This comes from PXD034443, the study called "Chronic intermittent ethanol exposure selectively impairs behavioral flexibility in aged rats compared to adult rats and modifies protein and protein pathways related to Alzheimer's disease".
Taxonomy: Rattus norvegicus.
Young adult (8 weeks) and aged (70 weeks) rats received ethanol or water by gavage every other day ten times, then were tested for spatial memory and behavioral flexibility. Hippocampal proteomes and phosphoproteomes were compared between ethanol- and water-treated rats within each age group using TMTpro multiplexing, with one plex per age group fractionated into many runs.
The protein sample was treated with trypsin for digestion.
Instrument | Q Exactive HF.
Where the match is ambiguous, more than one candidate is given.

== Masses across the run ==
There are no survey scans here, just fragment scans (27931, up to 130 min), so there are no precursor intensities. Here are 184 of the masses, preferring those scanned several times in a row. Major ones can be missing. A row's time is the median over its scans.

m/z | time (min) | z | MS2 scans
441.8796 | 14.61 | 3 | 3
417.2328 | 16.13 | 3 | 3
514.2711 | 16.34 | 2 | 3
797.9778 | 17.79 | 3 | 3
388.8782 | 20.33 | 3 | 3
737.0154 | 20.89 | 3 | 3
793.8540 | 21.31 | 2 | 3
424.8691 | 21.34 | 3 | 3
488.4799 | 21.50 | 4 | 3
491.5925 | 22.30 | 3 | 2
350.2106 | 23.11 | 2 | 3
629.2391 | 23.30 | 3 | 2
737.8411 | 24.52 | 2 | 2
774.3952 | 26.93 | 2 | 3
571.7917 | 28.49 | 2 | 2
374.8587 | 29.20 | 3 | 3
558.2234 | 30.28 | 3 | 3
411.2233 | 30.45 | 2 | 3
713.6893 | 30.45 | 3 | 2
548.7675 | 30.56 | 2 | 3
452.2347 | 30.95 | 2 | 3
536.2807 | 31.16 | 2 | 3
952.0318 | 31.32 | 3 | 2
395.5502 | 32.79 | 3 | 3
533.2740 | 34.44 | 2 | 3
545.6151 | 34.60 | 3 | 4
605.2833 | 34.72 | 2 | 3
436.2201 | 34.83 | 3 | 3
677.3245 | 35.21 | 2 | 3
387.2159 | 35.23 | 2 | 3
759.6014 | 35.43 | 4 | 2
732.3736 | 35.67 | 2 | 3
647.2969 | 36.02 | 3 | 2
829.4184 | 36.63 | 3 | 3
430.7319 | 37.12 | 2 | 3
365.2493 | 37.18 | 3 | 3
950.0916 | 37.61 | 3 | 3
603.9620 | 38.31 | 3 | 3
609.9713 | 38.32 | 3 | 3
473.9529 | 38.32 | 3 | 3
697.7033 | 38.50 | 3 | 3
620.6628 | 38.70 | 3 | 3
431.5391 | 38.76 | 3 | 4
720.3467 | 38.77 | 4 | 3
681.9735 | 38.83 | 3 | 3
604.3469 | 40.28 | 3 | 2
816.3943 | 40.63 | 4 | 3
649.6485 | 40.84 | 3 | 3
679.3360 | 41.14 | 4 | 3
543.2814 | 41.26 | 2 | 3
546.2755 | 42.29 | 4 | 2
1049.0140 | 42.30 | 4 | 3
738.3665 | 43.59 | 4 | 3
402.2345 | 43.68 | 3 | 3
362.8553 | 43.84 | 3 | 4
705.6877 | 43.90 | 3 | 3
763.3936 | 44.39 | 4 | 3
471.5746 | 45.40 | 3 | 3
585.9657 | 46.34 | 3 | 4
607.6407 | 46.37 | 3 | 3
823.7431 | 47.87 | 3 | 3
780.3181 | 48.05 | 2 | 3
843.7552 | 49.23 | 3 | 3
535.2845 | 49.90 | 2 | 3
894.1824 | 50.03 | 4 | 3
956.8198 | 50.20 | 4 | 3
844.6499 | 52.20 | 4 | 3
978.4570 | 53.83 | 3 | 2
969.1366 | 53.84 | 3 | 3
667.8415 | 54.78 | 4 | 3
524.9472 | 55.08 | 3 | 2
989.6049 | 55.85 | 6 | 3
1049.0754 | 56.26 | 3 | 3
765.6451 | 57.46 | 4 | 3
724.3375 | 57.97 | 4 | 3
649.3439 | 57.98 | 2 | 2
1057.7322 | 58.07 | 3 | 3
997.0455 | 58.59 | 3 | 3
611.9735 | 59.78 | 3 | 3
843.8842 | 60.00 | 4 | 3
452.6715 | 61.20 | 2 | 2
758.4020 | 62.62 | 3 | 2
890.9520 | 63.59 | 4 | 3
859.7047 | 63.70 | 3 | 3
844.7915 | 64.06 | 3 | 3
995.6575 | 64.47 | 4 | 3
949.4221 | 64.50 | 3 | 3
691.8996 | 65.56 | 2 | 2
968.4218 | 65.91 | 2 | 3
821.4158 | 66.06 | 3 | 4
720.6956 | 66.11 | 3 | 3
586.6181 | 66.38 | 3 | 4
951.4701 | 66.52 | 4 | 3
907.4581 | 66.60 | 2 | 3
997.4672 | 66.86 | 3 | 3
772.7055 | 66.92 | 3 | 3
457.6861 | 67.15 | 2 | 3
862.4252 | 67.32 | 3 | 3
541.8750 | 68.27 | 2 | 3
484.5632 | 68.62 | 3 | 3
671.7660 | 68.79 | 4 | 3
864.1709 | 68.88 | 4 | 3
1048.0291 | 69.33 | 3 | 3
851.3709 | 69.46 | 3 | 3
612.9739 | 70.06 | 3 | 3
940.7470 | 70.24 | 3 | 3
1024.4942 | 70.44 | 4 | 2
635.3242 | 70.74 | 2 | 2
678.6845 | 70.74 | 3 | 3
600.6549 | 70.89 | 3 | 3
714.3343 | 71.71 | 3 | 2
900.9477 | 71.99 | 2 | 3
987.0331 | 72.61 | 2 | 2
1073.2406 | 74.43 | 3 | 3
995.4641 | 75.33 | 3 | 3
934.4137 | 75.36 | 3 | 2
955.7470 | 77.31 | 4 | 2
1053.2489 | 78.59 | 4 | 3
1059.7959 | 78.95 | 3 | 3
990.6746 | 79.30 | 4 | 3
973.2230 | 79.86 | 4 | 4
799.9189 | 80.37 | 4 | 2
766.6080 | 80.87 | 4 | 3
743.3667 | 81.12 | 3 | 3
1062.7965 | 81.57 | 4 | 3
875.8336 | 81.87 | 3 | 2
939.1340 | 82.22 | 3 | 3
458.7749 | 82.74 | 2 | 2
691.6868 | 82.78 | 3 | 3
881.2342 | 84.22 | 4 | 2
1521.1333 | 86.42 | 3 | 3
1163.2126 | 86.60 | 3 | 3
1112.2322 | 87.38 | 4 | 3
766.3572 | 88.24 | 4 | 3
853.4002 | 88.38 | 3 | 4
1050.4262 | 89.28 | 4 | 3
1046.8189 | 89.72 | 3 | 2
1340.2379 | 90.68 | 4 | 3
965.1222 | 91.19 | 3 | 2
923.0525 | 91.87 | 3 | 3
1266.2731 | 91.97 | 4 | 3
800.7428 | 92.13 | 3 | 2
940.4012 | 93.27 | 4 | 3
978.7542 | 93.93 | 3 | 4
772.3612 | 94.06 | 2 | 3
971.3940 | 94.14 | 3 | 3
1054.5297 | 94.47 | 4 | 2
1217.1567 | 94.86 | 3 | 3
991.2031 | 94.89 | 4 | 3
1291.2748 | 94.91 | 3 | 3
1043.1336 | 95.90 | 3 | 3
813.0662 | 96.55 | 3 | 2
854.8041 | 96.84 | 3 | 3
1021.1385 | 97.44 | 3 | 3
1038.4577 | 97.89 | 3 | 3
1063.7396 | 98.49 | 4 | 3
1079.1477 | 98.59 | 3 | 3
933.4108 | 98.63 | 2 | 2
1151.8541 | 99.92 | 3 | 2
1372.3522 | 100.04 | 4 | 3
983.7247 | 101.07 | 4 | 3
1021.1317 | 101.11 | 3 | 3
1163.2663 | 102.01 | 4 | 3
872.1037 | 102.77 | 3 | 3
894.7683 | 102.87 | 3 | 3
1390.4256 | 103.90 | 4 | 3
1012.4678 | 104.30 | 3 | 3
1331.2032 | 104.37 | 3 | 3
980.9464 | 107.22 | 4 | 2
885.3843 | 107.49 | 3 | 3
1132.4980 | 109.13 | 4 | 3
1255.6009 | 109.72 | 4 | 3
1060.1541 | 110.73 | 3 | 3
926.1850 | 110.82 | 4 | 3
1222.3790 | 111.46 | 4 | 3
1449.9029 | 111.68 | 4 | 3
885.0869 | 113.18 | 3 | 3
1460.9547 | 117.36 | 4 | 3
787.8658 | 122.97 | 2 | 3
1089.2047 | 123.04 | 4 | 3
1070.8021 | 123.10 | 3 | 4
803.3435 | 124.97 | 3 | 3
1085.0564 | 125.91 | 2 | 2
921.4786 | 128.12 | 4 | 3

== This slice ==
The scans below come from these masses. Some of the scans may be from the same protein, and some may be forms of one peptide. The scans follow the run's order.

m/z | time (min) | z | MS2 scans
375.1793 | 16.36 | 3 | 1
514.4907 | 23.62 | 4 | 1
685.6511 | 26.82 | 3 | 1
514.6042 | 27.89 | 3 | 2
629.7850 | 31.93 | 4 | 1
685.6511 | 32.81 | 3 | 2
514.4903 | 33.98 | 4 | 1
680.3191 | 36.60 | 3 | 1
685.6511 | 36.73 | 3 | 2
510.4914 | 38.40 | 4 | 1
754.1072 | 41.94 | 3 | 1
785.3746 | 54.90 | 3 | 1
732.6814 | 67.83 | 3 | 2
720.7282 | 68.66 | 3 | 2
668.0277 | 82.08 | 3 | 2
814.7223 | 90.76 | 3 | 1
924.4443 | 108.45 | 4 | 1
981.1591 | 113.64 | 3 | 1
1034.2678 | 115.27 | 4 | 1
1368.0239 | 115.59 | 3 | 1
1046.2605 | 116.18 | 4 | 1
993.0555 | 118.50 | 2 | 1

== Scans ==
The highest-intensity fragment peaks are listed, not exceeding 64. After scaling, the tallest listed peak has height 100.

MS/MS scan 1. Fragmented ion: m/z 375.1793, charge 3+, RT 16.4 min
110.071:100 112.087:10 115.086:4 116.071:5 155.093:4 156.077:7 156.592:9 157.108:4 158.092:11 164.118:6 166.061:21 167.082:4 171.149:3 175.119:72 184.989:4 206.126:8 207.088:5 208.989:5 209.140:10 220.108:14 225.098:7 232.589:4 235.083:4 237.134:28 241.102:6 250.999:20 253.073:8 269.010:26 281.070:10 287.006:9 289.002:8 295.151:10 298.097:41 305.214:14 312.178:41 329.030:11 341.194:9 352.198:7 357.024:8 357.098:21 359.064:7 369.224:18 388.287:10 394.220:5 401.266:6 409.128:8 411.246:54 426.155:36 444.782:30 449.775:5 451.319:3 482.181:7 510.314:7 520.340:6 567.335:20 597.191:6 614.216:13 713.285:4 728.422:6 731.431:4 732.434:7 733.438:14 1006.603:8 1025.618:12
Peak annotations: -
First choice: not identified

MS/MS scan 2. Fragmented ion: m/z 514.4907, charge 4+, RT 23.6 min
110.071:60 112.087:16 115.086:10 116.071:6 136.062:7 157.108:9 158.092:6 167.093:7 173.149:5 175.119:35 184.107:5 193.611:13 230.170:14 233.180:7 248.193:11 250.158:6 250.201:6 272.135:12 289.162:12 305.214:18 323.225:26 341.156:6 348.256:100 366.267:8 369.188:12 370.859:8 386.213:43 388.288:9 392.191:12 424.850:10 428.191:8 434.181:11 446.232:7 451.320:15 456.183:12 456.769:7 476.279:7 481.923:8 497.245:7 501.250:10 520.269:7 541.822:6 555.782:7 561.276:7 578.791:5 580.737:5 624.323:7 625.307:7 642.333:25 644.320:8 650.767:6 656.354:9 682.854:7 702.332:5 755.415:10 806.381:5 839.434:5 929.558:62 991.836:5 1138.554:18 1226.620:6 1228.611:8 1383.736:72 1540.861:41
Peak annotations:
175.119,y1
289.162,y3
386.213,y4
193.611,y4^2+
642.333,y6
755.415,y7
650.767,b8^2+
434.181,b8^3+
157.108,y1-H2O
158.092,y1-NH3
272.135,y3-NH3
369.188,y4-NH3
497.245,y5-NH3
625.307,y6-NH3
110.071,imm. H
112.087,imm. R-NH3
305.214,cleaved tag
First choice: [TMTpro]-RDS[Phospho]DM[Oxidation]TGHIQQPGGR
ID confidence: weak
Also possible: [TMTpro]-RDSDM[Oxidation]T[Phospho]GHIQQPGGR - very weak
From: Solute carrier family 7 (Cationic amino acid transporter, y+ system), member 10, isoform CRA_a (Slc7a10, A6JAA4)

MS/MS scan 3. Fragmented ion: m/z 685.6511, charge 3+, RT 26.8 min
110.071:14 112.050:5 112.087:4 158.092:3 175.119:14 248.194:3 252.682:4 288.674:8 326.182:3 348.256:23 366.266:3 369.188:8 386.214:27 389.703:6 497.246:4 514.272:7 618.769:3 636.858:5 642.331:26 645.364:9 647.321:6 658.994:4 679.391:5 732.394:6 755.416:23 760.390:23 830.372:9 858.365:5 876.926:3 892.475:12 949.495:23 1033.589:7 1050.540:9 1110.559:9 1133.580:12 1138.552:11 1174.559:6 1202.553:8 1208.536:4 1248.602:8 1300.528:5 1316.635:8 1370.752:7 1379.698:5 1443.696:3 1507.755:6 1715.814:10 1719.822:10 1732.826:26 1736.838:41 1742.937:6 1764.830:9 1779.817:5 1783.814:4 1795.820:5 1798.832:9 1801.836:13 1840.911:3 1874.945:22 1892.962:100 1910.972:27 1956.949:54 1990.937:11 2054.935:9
Peak annotations:
175.119,y1
386.214,y4
514.272,y5
642.331,y6
755.416,y7
892.475,y8
949.495,y9
1050.540,y10
288.674,b2^2+
858.365,b4
1300.528,b8
158.092,y1-NH3
369.188,y4-NH3
497.246,y5-NH3
1133.580,y11-CH4SO
1248.602,y12-CH4SO
645.364,b3-H3PO4
760.390,b4-H3PO4
1202.553,b8-H3PO4
1443.696,b10-H3PO4
830.372,a4
2054.935,precursor
110.071,imm. H
112.087,imm. R-NH3
First choice: [TMTpro]-RDS[Phospho]DM[Oxidation]TGHIQQPGGR
ID confidence: very strong
From: Solute carrier family 7 (Cationic amino acid transporter, y+ system), member 10, isoform CRA_a (Slc7a10, A6JAA4)

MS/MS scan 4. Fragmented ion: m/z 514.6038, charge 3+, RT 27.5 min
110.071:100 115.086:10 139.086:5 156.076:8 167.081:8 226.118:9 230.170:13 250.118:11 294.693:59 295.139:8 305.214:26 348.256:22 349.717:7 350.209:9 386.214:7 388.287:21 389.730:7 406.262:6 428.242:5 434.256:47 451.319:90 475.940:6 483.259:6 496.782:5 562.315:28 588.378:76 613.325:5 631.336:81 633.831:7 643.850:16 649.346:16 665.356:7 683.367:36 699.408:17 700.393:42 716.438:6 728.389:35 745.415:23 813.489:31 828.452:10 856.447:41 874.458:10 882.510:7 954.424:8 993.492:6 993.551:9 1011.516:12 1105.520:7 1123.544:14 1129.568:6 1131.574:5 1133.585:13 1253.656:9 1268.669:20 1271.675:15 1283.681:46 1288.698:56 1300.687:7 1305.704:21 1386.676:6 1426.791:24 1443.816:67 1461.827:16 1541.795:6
Peak annotations:
451.319,y1
588.378,y2
294.693,y2^2+
716.438,y3
813.489,y4
434.256,b1
562.315,b2
954.424,b5
699.408,y3-NH3
350.209,y3-NH3^2+
882.510,y5-H3PO4
631.336,b3-H3PO4
728.389,b4-H3PO4
856.447,b5-H3PO4
406.262,a1
1541.795,precursor
226.118,internal PQ
110.071,imm. H
305.214,cleaved tag
First choice: [TMTpro]-EQS[Phospho]PQHK[TMTpro]
ID confidence: very strong
From: Leucine zipper protein 1 (Luzp1, Q9ESV1)

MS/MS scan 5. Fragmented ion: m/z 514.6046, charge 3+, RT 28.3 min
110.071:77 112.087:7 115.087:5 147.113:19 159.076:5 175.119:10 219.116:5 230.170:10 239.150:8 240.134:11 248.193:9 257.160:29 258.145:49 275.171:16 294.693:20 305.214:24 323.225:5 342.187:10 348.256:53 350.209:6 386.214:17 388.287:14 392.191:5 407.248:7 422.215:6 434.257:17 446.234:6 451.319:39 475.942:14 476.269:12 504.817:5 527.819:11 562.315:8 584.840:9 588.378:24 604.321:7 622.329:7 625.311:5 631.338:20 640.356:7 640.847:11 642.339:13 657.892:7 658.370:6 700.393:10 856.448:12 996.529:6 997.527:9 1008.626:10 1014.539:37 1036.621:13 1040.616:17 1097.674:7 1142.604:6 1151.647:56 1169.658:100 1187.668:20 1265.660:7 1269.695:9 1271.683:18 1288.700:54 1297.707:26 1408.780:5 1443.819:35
The same precursor as scan 4. The peaks in common include that scan's b1, b2, y1, y2 and y2^2+.
Peak annotations:
451.319,y1
588.378,y2
294.693,y2^2+
407.248,y4^2+
434.257,b1
562.315,b2
350.209,y3-NH3^2+
631.338,b3-H3PO4
856.448,b5-H3PO4
110.071,imm. H
305.214,cleaved tag
First choice: [TMTpro]-EQS[Phospho]PQHK[TMTpro]
ID confidence: very strong
From: Leucine zipper protein 1 (Luzp1, Q9ESV1)

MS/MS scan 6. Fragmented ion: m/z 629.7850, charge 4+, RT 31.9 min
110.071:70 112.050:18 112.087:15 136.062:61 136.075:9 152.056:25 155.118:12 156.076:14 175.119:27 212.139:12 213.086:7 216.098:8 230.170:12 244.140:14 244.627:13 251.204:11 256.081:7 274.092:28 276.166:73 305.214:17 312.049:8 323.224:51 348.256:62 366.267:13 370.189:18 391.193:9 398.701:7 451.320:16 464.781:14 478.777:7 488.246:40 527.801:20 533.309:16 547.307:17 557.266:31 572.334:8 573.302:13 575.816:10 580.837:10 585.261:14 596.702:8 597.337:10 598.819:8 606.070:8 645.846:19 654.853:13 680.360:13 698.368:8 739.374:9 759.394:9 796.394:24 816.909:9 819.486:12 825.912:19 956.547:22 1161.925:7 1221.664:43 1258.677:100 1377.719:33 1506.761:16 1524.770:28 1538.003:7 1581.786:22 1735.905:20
Peak annotations:
175.119,y1
276.166,y2
391.193,y3
488.246,y4
244.627,y4^2+
819.486,b5
956.547,b6
478.777,b6^2+
547.307,b7^2+
575.816,b8^2+
1221.664,b9
654.853,b10^2+
698.368,b11^2+
1524.770,b12
1581.786,b13
557.266,y5-H3PO4
645.846,b10-H2O^2+
1377.719,b11-H2O
1506.761,b12-H2O
825.912,b14-H3PO4^2+
213.086,internal PD
216.098,internal SQ
110.071,imm. H
112.087,imm. R-NH3
305.214,cleaved tag
First choice: [TMTpro]-LSQSVHHGASSEGS[Phospho]LS[Phospho]PDTR
ID confidence: strong
From: Wiskott-Aldrich syndrome protein family member (Wasf3, M0R7F3)

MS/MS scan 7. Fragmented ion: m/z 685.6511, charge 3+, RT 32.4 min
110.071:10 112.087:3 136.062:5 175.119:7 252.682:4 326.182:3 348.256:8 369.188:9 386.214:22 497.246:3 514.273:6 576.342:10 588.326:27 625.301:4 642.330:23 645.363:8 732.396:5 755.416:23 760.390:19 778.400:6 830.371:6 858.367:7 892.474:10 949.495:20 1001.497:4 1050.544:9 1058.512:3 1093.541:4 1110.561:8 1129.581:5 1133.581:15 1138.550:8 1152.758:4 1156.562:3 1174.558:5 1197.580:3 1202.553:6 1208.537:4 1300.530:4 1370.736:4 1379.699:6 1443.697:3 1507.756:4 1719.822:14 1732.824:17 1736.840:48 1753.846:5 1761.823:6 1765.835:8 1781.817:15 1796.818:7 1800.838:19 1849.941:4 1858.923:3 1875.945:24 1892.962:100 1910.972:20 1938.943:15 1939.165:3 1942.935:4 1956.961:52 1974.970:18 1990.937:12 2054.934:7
Same precursor as scan 3, but 6 min later. The peaks in common include scan 3's y1, y4, y5, y6, y7, y8, y9 and y10.
Peak annotations:
175.119,y1
386.214,y4
514.273,y5
642.330,y6
755.416,y7
892.474,y8
949.495,y9
1050.544,y10
1197.580,y11
576.342,b2
858.367,b4
1300.530,b8
369.188,y4-NH3
497.246,y5-NH3
625.301,y6-NH3
1133.581,y11-CH4SO
645.363,b3-H3PO4
760.390,b4-H3PO4
1202.553,b8-H3PO4
1443.697,b10-H3PO4
830.371,a4
2054.934,precursor
110.071,imm. H
112.087,imm. R-NH3
First choice: [TMTpro]-RDS[Phospho]DM[Oxidation]TGHIQQPGGR
ID confidence: very strong
From: Solute carrier family 7 (Cationic amino acid transporter, y+ system), member 10, isoform CRA_a (Slc7a10, A6JAA4)

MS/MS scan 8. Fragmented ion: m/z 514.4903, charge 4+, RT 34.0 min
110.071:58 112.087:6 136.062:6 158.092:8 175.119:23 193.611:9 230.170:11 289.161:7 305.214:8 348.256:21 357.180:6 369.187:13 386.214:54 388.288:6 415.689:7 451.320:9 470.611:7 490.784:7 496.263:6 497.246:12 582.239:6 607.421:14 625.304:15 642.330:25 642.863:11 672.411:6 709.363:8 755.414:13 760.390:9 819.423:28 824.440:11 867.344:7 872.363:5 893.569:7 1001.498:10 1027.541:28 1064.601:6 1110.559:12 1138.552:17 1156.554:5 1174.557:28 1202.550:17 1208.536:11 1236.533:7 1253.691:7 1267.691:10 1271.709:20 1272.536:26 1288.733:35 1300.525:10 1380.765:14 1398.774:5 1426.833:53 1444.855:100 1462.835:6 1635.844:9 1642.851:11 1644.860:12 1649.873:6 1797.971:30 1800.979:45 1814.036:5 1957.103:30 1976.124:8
Same neutral mass as scan 3, at another charge, but 7 min later. Recurring here: scan 3's b8, y1, y4, y6 and y7.
Peak annotations:
175.119,y1
289.161,y3
386.214,y4
193.611,y4^2+
642.330,y6
755.414,y7
582.239,b7^2+
1300.525,b8
158.092,y1-NH3
369.187,y4-NH3
497.246,y5-NH3
625.304,y6-NH3
760.390,b4-H3PO4
1202.550,b8-H3PO4
1236.533,b8-CH4SO
1272.536,a8
110.071,imm. H
112.087,imm. R-NH3
305.214,cleaved tag
First choice: [TMTpro]-RDS[Phospho]DM[Oxidation]TGHIQQPGGR
ID confidence: moderate
Also possible: [TMTpro]-RDSDM[Oxidation]T[Phospho]GHIQQPGGR - very weak
From: Solute carrier family 7 (Cationic amino acid transporter, y+ system), member 10, isoform CRA_a (Slc7a10, A6JAA4)

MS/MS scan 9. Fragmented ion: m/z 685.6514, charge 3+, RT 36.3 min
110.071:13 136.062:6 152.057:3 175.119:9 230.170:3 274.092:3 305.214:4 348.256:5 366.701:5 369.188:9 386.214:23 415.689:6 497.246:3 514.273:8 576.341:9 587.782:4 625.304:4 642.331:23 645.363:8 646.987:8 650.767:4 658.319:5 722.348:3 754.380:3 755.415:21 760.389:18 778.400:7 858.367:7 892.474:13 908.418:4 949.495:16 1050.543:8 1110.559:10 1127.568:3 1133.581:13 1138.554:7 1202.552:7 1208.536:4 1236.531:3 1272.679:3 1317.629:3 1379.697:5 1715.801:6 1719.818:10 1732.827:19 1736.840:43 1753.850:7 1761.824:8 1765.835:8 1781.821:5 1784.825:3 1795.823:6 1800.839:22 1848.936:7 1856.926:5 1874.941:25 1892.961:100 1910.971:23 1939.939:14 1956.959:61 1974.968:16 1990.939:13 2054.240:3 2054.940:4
The same precursor as scan 3, but 10 min later. The peaks in common include scan 3's y1, y4, y5, y6, y7, y8, y9 and y10.
Peak annotations:
175.119,y1
386.214,y4
514.273,y5
642.331,y6
755.415,y7
892.474,y8
949.495,y9
1050.543,y10
576.341,b2
858.367,b4
650.767,b8^2+
369.188,y4-NH3
497.246,y5-NH3
625.304,y6-NH3
1133.581,y11-CH4SO
645.363,b3-H3PO4
760.389,b4-H3PO4
1202.552,b8-H3PO4
1236.531,b8-CH4SO
658.319,b9-H3PO4^2+
722.348,b10-H3PO4^2+
2054.940,precursor
110.071,imm. H
305.214,cleaved tag
First choice: [TMTpro]-RDS[Phospho]DM[Oxidation]TGHIQQPGGR
ID confidence: very strong
From: Solute carrier family 7 (Cationic amino acid transporter, y+ system), member 10, isoform CRA_a (Slc7a10, A6JAA4)

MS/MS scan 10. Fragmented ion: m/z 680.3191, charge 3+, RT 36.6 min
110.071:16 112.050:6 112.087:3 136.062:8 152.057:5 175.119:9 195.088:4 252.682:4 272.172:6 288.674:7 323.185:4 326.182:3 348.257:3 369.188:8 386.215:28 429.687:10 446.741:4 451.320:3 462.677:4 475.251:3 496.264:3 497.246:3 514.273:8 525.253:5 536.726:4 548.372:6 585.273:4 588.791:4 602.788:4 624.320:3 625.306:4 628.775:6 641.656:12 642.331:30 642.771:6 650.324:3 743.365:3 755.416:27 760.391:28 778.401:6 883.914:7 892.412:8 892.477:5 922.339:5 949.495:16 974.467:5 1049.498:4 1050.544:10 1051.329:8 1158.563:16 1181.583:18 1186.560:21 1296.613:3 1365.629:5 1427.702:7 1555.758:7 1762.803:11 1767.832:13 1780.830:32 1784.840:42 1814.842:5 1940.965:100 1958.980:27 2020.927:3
Against scan 3, the neutral mass is about 16.00 Da lighter. The peaks in common include that scan's y1, y4, y5, y6, y7, y8, y9 and y10.
Peak annotations:
175.119,y1
386.215,y4
514.273,y5
642.331,y6
755.416,y7
892.477,y8
446.741,y8^2+
949.495,y9
475.251,y9^2+
1050.544,y10
1181.583,y11
1296.613,y12
288.674,b2^2+
429.687,b4^2+
642.771,b8^2+
369.188,y4-NH3
497.246,y5-NH3
625.306,y6-NH3
1365.629,y13-H3PO4
323.185,b3-H3PO4^2+
760.391,b4-H3PO4
536.726,b6-H2O^2+
1049.498,b7-H3PO4
525.253,b7-H3PO4^2+
1186.560,b8-H3PO4
650.324,b9-H3PO4^2+
1427.702,b10-H3PO4
1555.758,b11-H3PO4
195.088,internal GH
110.071,imm. H
112.087,imm. R-NH3
First choice: [TMTpro]-RDS[Phospho]DMTGHIQQPGGR
ID confidence: very strong
From: Solute carrier family 7 (Cationic amino acid transporter, y+ system), member 10, isoform CRA_a (Slc7a10, A6JAA4)

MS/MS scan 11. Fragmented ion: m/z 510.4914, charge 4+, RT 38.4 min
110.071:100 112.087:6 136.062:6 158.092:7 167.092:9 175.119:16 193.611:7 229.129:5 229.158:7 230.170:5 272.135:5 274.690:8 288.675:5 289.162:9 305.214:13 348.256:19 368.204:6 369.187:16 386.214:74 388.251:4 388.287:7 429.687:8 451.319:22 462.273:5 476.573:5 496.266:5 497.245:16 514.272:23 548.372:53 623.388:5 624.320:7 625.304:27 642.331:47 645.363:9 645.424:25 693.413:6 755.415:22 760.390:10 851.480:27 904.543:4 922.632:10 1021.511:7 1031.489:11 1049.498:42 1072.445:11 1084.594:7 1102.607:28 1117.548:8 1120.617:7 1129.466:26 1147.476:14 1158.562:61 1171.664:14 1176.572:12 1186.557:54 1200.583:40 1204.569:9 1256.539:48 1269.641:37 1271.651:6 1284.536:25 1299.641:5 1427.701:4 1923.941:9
The same neutral mass as scan 10, at another charge, but 2 min later. Recurring here: scan 10's b2^2+, b4^2+, y1, y4, y5, y6 and y7.
Peak annotations:
175.119,y1
289.162,y3
386.214,y4
193.611,y4^2+
514.272,y5
642.331,y6
755.415,y7
288.675,b2^2+
429.687,b4^2+
1147.476,b7
1284.536,b8
158.092,y1-NH3
272.135,y3-NH3
368.204,y4-H2O
369.187,y4-NH3
497.245,y5-NH3
625.304,y6-NH3
645.363,b3-H3PO4
760.390,b4-H3PO4
1072.445,b6-H2O
1049.498,b7-H3PO4
1129.466,b7-H2O
1186.557,b8-H3PO4
1299.641,b9-H3PO4
1427.701,b10-H3PO4
1256.539,a8
110.071,imm. H
112.087,imm. R-NH3
305.214,cleaved tag
First choice: [TMTpro]-RDS[Phospho]DMTGHIQQPGGR
ID confidence: very strong
From: Solute carrier family 7 (Cationic amino acid transporter, y+ system), member 10, isoform CRA_a (Slc7a10, A6JAA4)

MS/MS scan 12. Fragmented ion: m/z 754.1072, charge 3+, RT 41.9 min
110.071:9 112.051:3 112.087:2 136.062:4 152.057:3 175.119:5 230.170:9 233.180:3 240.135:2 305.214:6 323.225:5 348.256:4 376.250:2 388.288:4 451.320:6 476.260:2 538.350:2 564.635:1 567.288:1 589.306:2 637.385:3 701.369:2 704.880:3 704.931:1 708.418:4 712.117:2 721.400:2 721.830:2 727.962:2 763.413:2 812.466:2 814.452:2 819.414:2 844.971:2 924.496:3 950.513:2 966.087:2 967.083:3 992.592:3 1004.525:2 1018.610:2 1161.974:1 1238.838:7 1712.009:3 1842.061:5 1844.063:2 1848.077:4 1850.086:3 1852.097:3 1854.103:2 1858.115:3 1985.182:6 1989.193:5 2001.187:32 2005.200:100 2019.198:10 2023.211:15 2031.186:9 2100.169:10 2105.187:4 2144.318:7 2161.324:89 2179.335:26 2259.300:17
Peak annotations:
451.320,y1
637.385,y3
708.418,y4
924.496,y6
812.466,b6^2+
1238.838,b3-H3PO4
727.962,b5-H3PO4^2+
1712.009,b8-H3PO4
305.214,cleaved tag
First choice: [TMTpro]-K[TMTpro]K[TMTpro]S[Phospho]SEAGEK[TMTpro]
ID confidence: moderate
From: Vacuolar protein sorting 13 homolog C (Vps13c, A0A8I5ZMR7), if the peptide is right

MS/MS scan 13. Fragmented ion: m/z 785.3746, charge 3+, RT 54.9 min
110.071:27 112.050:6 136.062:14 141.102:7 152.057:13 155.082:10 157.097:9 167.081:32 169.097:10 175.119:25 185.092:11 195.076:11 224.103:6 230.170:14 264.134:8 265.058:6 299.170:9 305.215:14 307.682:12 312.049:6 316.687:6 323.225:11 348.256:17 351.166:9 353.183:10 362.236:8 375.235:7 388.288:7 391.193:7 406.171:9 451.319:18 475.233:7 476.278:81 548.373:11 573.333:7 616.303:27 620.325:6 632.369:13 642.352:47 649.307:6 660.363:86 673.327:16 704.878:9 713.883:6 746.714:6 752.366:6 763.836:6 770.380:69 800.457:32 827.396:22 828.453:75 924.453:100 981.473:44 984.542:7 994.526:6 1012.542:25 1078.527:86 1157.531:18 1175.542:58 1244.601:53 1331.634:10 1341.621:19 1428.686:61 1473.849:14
Peak annotations:
175.119,y1
391.193,y3
616.303,y6
673.327,y7
770.380,y8
827.396,y9
924.453,y10
981.473,y11
1078.527,y12
763.836,y16^2+
362.236,b1
476.278,b2
573.333,b3
660.363,b4
828.453,b6
1012.542,b8
752.366,y8-H2O
1244.601,y14-H3PO4
1331.634,y15-H3PO4
1428.686,y16-H3PO4
642.352,b4-H2O
994.526,b8-H2O
632.369,a4
800.457,a6
984.542,a8
141.102,internal PA-CO
155.082,internal PG
157.097,internal PS-CO
167.081,internal PS-H2O
169.097,internal PA
185.092,internal PS
265.058,internal PS[Phospho]
353.183,internal PSPA
305.215,cleaved tag
First choice: [TMTpro]-GNPSPAPSPS[Phospho]PGPGPGPGASER
ID confidence: very strong
From: Solute carrier family 7 (Cationic amino acid transporter, y+ system), member 10, isoform CRA_a (Slc7a10, A6JAA4)

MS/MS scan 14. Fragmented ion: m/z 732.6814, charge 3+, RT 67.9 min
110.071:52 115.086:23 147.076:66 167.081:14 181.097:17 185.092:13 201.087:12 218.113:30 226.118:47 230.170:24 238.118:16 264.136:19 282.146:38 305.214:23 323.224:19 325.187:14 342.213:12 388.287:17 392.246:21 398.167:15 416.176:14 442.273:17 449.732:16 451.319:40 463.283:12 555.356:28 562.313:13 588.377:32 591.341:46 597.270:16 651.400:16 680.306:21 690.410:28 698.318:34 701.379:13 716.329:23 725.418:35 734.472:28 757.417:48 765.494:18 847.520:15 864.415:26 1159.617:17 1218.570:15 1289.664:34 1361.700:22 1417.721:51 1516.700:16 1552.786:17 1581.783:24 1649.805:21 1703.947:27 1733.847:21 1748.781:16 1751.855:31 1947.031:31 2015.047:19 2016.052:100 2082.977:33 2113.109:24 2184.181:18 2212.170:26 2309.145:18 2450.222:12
Peak annotations: -
First choice: no peptide assigned

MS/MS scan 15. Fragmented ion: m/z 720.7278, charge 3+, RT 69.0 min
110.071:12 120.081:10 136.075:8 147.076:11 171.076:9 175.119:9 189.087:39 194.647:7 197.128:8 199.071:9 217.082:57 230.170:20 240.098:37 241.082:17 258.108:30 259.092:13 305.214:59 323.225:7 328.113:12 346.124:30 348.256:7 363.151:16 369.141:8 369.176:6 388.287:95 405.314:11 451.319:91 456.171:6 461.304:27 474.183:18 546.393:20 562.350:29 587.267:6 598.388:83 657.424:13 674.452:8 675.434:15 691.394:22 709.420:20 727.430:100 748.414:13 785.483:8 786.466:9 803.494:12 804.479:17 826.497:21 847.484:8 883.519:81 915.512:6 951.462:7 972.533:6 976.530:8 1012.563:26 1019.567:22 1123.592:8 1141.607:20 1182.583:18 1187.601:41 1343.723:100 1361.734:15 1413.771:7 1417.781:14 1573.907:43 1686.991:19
Peak annotations:
451.319,y1
598.388,y2
727.430,y3
826.497,y4
883.519,y5
1012.563,y6
1141.607,y7
1573.907,y8
1686.991,y9
217.082,b2
346.124,b3
474.183,b4
587.267,b5
1019.567,b6
709.420,y3-H2O
1123.592,y7-H2O
199.071,b2-H2O
328.113,b3-H2O
456.171,b4-H2O
189.087,a2
240.098,internal EQ-H2O
241.082,internal EE-H2O
258.108,internal EQ
259.092,internal EE
546.393,internal LK[TMTpro]
562.350,internal K[TMTpro]E
657.424,internal LK[TMTpro]E-H2O
674.452,internal QLK[TMTpro]
675.434,internal LK[TMTpro]E
691.394,internal K[TMTpro]EE
748.414,internal K[TMTpro]EEG
803.494,internal EQLK[TMTpro]
804.479,internal LK[TMTpro]EE
120.081,imm. F
305.214,cleaved tag
First choice: SEEQLK[TMTpro]EEGVEFK[TMTpro]
ID confidence: very strong
From: Dihydrolipoyl dehydrogenase, mitochondrial (Dld, Q6P6R2)

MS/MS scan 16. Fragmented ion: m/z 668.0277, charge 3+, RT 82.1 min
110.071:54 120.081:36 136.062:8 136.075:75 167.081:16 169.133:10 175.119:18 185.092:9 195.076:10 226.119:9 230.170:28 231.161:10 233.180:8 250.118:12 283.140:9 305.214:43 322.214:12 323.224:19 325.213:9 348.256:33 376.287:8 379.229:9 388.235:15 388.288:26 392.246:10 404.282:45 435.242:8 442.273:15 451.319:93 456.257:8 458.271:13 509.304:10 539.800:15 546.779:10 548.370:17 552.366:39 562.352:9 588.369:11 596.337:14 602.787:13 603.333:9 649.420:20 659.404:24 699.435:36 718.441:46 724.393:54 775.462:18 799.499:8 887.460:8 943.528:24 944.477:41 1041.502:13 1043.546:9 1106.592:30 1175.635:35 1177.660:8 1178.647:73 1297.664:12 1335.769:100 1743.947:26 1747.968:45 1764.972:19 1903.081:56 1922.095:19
Peak annotations:
451.319,y1
552.366,y2
699.435,y3
231.161,b1^2+
1041.502,b6
602.787,b7^2+
322.214,b3-H3PO4^2+
943.528,b6-H3PO4
1106.592,b7-H3PO4
603.333,b8-H3PO4^2+
120.081,imm. F
136.075,imm. Y
305.214,cleaved tag
First choice: [TMTpro]-RLS[Phospho]GNEYVFTK[TMTpro]
ID confidence: very strong
From: Phosphodiesterase (Pde8b, A0A8I5ZTX5)

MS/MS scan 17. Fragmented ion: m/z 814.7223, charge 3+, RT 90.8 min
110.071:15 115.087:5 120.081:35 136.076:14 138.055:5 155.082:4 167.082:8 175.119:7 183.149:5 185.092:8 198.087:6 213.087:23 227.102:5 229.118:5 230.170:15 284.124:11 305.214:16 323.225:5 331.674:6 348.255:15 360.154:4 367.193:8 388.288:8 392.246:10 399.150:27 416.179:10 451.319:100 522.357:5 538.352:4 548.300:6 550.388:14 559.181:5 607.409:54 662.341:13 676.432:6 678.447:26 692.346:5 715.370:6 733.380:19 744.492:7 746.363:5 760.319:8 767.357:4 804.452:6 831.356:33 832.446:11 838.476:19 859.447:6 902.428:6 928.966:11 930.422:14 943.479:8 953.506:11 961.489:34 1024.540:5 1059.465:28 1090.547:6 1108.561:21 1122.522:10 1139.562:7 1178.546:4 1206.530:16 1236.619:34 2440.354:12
Peak annotations:
451.319,y1
550.388,y2
607.409,y3
678.447,y4
838.476,y5
953.506,y6
1024.540,y7
1139.562,y8
1236.619,y9
692.346,y10^2+
392.246,b1
760.319,b4
831.356,b5
930.422,b6
1059.465,b7
1206.530,b8
548.300,b3-H3PO4
662.341,b4-H3PO4
733.380,b5-H3PO4
832.446,b6-H3PO4
961.489,b7-H3PO4
1108.561,b8-H3PO4
902.428,a6
1178.546,a8
185.092,internal PD-CO
213.087,internal PD
229.118,internal VE
284.124,internal PDA
360.154,internal FPD
399.150,internal PDAN[Deamidated]
559.181,internal PDAN[Deamidated]C[Carbamidomethyl]
120.081,imm. F
305.214,cleaved tag
First choice: [TMTpro]-SS[Phospho]SNAVEFPDAN[Deamidated]C[Carbamidomethyl]AGVK[TMTpro]
ID confidence: strong
From: Leucine zipper protein 1 (Luzp1, Q9ESV1)

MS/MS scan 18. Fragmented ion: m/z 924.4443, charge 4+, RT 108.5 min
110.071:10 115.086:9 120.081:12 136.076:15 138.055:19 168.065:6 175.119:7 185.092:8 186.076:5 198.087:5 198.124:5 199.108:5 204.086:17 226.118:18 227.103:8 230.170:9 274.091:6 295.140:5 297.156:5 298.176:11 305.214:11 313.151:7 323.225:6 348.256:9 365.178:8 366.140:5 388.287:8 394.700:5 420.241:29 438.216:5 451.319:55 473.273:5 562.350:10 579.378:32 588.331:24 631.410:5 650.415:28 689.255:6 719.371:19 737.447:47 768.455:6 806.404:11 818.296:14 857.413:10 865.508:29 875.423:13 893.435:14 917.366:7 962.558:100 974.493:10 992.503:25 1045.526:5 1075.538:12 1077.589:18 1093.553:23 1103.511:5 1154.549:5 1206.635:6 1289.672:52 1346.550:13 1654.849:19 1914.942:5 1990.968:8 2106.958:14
Peak annotations:
451.319,y1
579.378,y2
650.415,y3
737.447,y4
865.508,y5
962.558,y6
1077.589,y7
1154.549,y18^2+
420.241,b1
588.331,b3
719.371,b4
806.404,b5
893.435,b6
992.503,b7
1093.553,b8
1206.635,b9
562.350,y2-NH3
473.273,y6-NH3^2+
875.423,b6-H2O
974.493,b7-H2O
1075.538,b8-H2O
1289.672,b10-H3PO4
2106.958,b17-H3PO4
198.124,internal PQ-CO
199.108,internal PT
226.118,internal PQ
227.103,internal PE
295.140,internal PQS-H2O
313.151,internal PQS
689.255,internal PPTS[Phospho]PE
305.214,cleaved tag
First choice: [TMTpro]-DPAMSSVTLT[Phospho]PPTS[Phospho]PEEVQSVDPQSAQK[TMTpro]
ID confidence: moderate
Also possible: [TMTpro]-DPAMSSVTLT[Phospho]PPT[Phospho]SPEEVQSVDPQSAQK[TMTpro] - very weak; [TMTpro]-DPAMSSVTLTPPT[Phospho]S[Phospho]PEEVQSVDPQSAQK[TMTpro] - very weak
From: Mediator of RNA polymerase II transcription subunit 13 (Med13, F1LXU0)

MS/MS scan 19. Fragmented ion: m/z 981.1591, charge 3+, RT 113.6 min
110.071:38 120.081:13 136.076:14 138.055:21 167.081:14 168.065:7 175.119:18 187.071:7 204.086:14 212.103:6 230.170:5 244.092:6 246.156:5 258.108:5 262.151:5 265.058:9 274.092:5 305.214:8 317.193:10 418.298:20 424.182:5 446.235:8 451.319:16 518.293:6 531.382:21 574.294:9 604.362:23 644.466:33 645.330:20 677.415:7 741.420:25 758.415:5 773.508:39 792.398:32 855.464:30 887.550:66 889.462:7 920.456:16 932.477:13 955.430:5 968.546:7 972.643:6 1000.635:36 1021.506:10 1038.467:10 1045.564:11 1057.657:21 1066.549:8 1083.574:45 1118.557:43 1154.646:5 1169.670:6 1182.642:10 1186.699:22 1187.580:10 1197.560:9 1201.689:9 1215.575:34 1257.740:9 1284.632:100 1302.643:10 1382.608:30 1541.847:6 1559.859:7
Peak annotations:
175.119,y1
246.156,y2
317.193,y3
446.235,y4
574.294,y5
645.330,y6
792.398,y7
920.456,y8
1021.506,y9
1118.557,y10
1382.608,y12
418.298,b1
531.382,b2
644.466,b3
773.508,b4
887.550,b5
1000.635,b6
1057.657,b7
1186.699,b8
1257.740,b9
1559.859,b12
1187.580,y11-H3PO4
1284.632,y12-H3PO4
1169.670,b8-NH3
1541.847,b12-H2O
972.643,a6
187.071,internal GE
244.092,internal EN
258.108,internal QE
265.058,internal PS[Phospho]
120.081,imm. F
305.214,cleaved tag
First choice: [TMTpro]-ILLENLGEASSQPS[Phospho]PTQFAQEAAR
ID confidence: very strong
From: Vacuolar protein sorting 13 homolog C (Vps13c, A0A8I5ZMR7)

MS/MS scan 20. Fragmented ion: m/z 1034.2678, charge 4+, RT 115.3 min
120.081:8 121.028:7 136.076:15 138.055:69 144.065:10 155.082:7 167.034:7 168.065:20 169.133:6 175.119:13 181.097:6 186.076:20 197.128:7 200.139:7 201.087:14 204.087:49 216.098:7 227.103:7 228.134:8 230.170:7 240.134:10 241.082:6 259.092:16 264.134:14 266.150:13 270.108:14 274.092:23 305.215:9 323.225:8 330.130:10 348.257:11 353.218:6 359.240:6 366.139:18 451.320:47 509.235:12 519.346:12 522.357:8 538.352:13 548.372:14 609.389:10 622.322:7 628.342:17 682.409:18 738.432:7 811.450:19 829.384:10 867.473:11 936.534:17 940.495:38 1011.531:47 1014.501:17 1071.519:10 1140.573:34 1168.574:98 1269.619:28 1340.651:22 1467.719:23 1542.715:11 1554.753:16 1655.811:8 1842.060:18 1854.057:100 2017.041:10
Peak annotations:
175.119,y1
359.240,y3
266.150,y5^2+
628.342,y6
1014.501,y9
1071.519,y10
1168.574,y11
1467.719,y14
1554.753,y15
519.346,b2
682.409,b3
811.450,b4
940.495,b5
1011.531,b6
1140.573,b7
1269.619,b8
1340.651,b9
1542.715,b11
1655.811,b12
829.384,y7-NH3
155.082,internal PG
200.139,internal QV-CO
201.087,internal EA
216.098,internal SQ
228.134,internal QV
241.082,internal EE-H2O
259.092,internal EE
270.108,internal PGD
330.130,internal EEA
136.076,imm. Y
305.215,cleaved tag
First choice: [TMTpro]-TLYEEAEEASDISQQVANLAISPTTPGPAW[Dioxidation]PGDALR
ID confidence: strong
From: Neurochondrin (Ncdn, O35095)

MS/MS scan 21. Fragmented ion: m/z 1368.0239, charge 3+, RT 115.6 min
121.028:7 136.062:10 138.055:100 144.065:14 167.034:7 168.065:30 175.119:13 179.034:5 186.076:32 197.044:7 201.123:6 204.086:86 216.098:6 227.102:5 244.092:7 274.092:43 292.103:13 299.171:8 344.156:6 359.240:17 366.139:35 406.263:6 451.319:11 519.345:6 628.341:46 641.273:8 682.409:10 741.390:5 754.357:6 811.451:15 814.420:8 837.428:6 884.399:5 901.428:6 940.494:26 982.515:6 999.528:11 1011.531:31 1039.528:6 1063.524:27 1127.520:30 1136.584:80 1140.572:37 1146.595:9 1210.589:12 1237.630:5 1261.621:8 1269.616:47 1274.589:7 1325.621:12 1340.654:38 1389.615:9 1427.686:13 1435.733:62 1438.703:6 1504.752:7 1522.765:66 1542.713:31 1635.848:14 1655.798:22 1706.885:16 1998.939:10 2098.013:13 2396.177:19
Against scan 20, the neutral mass is about 31.99 Da lighter. Shared peaks include scan 20's b7, b8, b9, b11, b12, y1, y3 and y6. Moved by the same mass: that scan's y9 to 982.515, y10 to 1039.528, y11 to 1136.584, y14 to 1435.733, y15 to 1522.765.
Peak annotations:
175.119,y1
359.240,y3
628.341,y6
814.420,y7
982.515,y9
1039.528,y10
1136.584,y11
1237.630,y12
1435.733,y14
1522.765,y15
1635.848,y16
1706.885,y17
406.263,b1
519.345,b2
682.409,b3
811.451,b4
940.494,b5
1011.531,b6
1140.572,b7
1269.616,b8
1340.654,b9
1427.686,b10
1542.713,b11
1655.798,b12
1998.939,b15
2098.013,b16
2396.177,b19
1504.752,y15-H2O
201.123,internal IS
216.098,internal SQ
244.092,internal GDA
299.171,internal QVA
344.156,internal SQQ
First choice: [TMTpro]-TLYEEAEEASDISQQVANLAISPTTPGPAWPGDALR
ID confidence: very strong
From: Neurochondrin (Ncdn, O35095)

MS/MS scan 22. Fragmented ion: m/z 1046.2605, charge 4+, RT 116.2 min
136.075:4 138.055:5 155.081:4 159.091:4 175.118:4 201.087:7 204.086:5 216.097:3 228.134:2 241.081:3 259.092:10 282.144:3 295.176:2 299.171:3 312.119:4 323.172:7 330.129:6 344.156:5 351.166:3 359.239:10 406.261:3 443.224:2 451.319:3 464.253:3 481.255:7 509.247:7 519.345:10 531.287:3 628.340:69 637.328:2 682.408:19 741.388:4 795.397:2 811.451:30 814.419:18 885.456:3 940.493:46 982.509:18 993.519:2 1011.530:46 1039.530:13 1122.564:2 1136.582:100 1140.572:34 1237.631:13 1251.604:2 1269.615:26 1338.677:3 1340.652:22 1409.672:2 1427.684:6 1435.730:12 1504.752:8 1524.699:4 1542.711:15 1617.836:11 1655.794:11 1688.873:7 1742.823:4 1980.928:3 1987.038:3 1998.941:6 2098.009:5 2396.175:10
Compared with scan 21, this peptide measures about 79.96 Da heavier. Shared peaks include scan 21's y3, y6, y7, y9, y10, y11, y12 and y14.
Peak annotations:
175.118,y1
359.239,y3
531.287,y5
628.340,y6
814.419,y7
885.456,y8
982.509,y9
1039.530,y10
1136.582,y11
1237.631,y12
1338.677,y13
1435.730,y14
406.261,b1
519.345,b2
682.408,b3
811.451,b4
940.493,b5
1011.530,b6
1140.572,b7
1269.615,b8
1340.652,b9
1427.684,b10
1542.711,b11
1655.794,b12
1742.823,b13
1998.941,b15
2098.009,b16
2396.175,b19
1504.752,y15-H3PO4
1617.836,y16-H3PO4
1688.873,y17-H3PO4
1987.038,y20-H3PO4
993.519,b6-H2O
1122.564,b7-H2O
1251.604,b8-H2O
1409.672,b10-H2O
1524.699,b11-H2O
1980.928,b15-H2O
155.081,internal PG
201.087,internal EA
216.097,internal SQ
228.134,internal QV
241.081,internal EE-H2O
259.092,internal EE
299.171,internal QVA
312.119,internal EEA-H2O
323.172,internal PGPA
330.129,internal EEA
344.156,internal SQQ
443.224,internal SQQV
509.247,internal PGPAW
136.075,imm. Y
159.091,imm. W
First choice: [TMTpro]-TLYEEAEEASDISQQVANLAIS[Phospho]PTTPGPAWPGDALR
ID confidence: very strong
From: Neurochondrin (Ncdn, O35095)

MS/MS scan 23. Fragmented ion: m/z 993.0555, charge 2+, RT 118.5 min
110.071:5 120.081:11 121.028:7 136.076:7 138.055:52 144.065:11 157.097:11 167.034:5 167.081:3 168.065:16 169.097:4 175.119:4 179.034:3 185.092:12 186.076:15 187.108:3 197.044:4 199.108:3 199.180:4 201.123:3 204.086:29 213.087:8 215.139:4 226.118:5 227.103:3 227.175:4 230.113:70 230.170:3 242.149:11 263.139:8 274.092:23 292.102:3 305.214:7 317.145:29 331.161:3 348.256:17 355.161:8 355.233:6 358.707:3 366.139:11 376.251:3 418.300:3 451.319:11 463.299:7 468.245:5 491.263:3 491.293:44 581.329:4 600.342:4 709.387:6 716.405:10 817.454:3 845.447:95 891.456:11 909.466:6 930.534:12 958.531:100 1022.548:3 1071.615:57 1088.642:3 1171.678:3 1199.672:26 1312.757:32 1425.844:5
Peak annotations:
230.113,y2
317.145,y3
491.293,b1
716.405,b3
845.447,b4
958.531,b5
1071.615,b6
1199.672,b7
1312.757,b8
1425.844,b9
213.087,y2-NH3
463.299,a1
817.454,a4
930.534,a5
1171.678,a7
157.097,internal SP-CO
167.081,internal SP-H2O
169.097,internal SV-H2O
185.092,internal SP
187.108,internal SV
199.180,internal LL-CO
226.118,internal PQ
227.175,internal LL
242.149,internal LQ
331.161,internal GSVS
355.161,internal PQE
355.233,internal LLQ
468.245,internal PQEL
581.329,internal PQELL
709.387,internal PQELLQ
305.214,cleaved tag
First choice: [TMTpro]-WPQELLQLLGSVSPN
ID confidence: very strong
From: Neurochondrin (Ncdn, O35095)

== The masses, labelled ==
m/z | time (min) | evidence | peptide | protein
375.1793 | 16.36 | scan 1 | not assigned | -
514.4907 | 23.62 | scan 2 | [TMTpro]-RDS[Phospho]DM[Oxidation]TGHIQQPGGR (site uncertain) | Slc7a10
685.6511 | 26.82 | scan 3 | [TMTpro]-RDS[Phospho]DM[Oxidation]TGHIQQPGGR | Slc7a10
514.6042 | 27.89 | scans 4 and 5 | [TMTpro]-EQS[Phospho]PQHK[TMTpro] | Luzp1
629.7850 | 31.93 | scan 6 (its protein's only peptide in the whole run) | [TMTpro]-LSQSVHHGASSEGS[Phospho]LS[Phospho]PDTR | Wasf3 (rests on one peptide)
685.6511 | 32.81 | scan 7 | [TMTpro]-RDS[Phospho]DM[Oxidation]TGHIQQPGGR | Slc7a10
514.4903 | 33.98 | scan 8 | [TMTpro]-RDS[Phospho]DM[Oxidation]TGHIQQPGGR (site uncertain) | Slc7a10
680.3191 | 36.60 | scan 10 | [TMTpro]-RDS[Phospho]DMTGHIQQPGGR | Slc7a10
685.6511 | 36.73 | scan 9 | [TMTpro]-RDS[Phospho]DM[Oxidation]TGHIQQPGGR | Slc7a10
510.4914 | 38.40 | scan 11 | [TMTpro]-RDS[Phospho]DMTGHIQQPGGR | Slc7a10
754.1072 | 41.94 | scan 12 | [TMTpro]-K[TMTpro]K[TMTpro]S[Phospho]SEAGEK[TMTpro] (uncertain) | Vps13c, if the peptide is right
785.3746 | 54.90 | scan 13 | [TMTpro]-GNPSPAPSPS[Phospho]PGPGPGPGASER | Slc7a10
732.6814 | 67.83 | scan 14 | not assigned | -
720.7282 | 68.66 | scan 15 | SEEQLK[TMTpro]EEGVEFK[TMTpro] | Dld
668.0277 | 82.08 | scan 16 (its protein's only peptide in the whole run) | [TMTpro]-RLS[Phospho]GNEYVFTK[TMTpro] | Pde8b (rests on one peptide)
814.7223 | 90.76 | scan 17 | [TMTpro]-SS[Phospho]SNAVEFPDAN[Deamidated]C[Carbamidomethyl]AGVK[TMTpro] | Luzp1
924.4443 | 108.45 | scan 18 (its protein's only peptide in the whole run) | [TMTpro]-DPAMSSVTLT[Phospho]PPTS[Phospho]PEEVQSVDPQSAQK[TMTpro] (site uncertain) | Med13 (rests on one peptide)
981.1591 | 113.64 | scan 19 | [TMTpro]-ILLENLGEASSQPS[Phospho]PTQFAQEAAR | Vps13c
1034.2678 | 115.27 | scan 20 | [TMTpro]-TLYEEAEEASDISQQVANLAISPTTPGPAW[Dioxidation]PGDALR | Ncdn
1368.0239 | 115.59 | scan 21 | [TMTpro]-TLYEEAEEASDISQQVANLAISPTTPGPAWPGDALR | Ncdn
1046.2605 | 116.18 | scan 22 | [TMTpro]-TLYEEAEEASDISQQVANLAIS[Phospho]PTTPGPAWPGDALR | Ncdn
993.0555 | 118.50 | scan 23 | [TMTpro]-WPQELLQLLGSVSPN | Ncdn

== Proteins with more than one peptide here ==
- Scans 2, 3, 7, 8, 9, 10, 11 and 13: 2 peptides of Solute carrier family 7 (Cationic amino acid transporter, y+ system), member 10, isoform CRA_a (Slc7a10, A6JAA4). These scans cover residues 3-39 of its 559 residues.
- Scans 4, 5 and 17: 2 peptides of Leucine zipper protein 1 (Luzp1, Q9ESV1). These scans cover residues 393-399 and 724-740 of its 1051 residues.
- Scans 20, 21, 22 and 23: 2 peptides of Neurochondrin (Ncdn, O35095). These scans cover residues 427-462 and 663-677 of its 729 residues.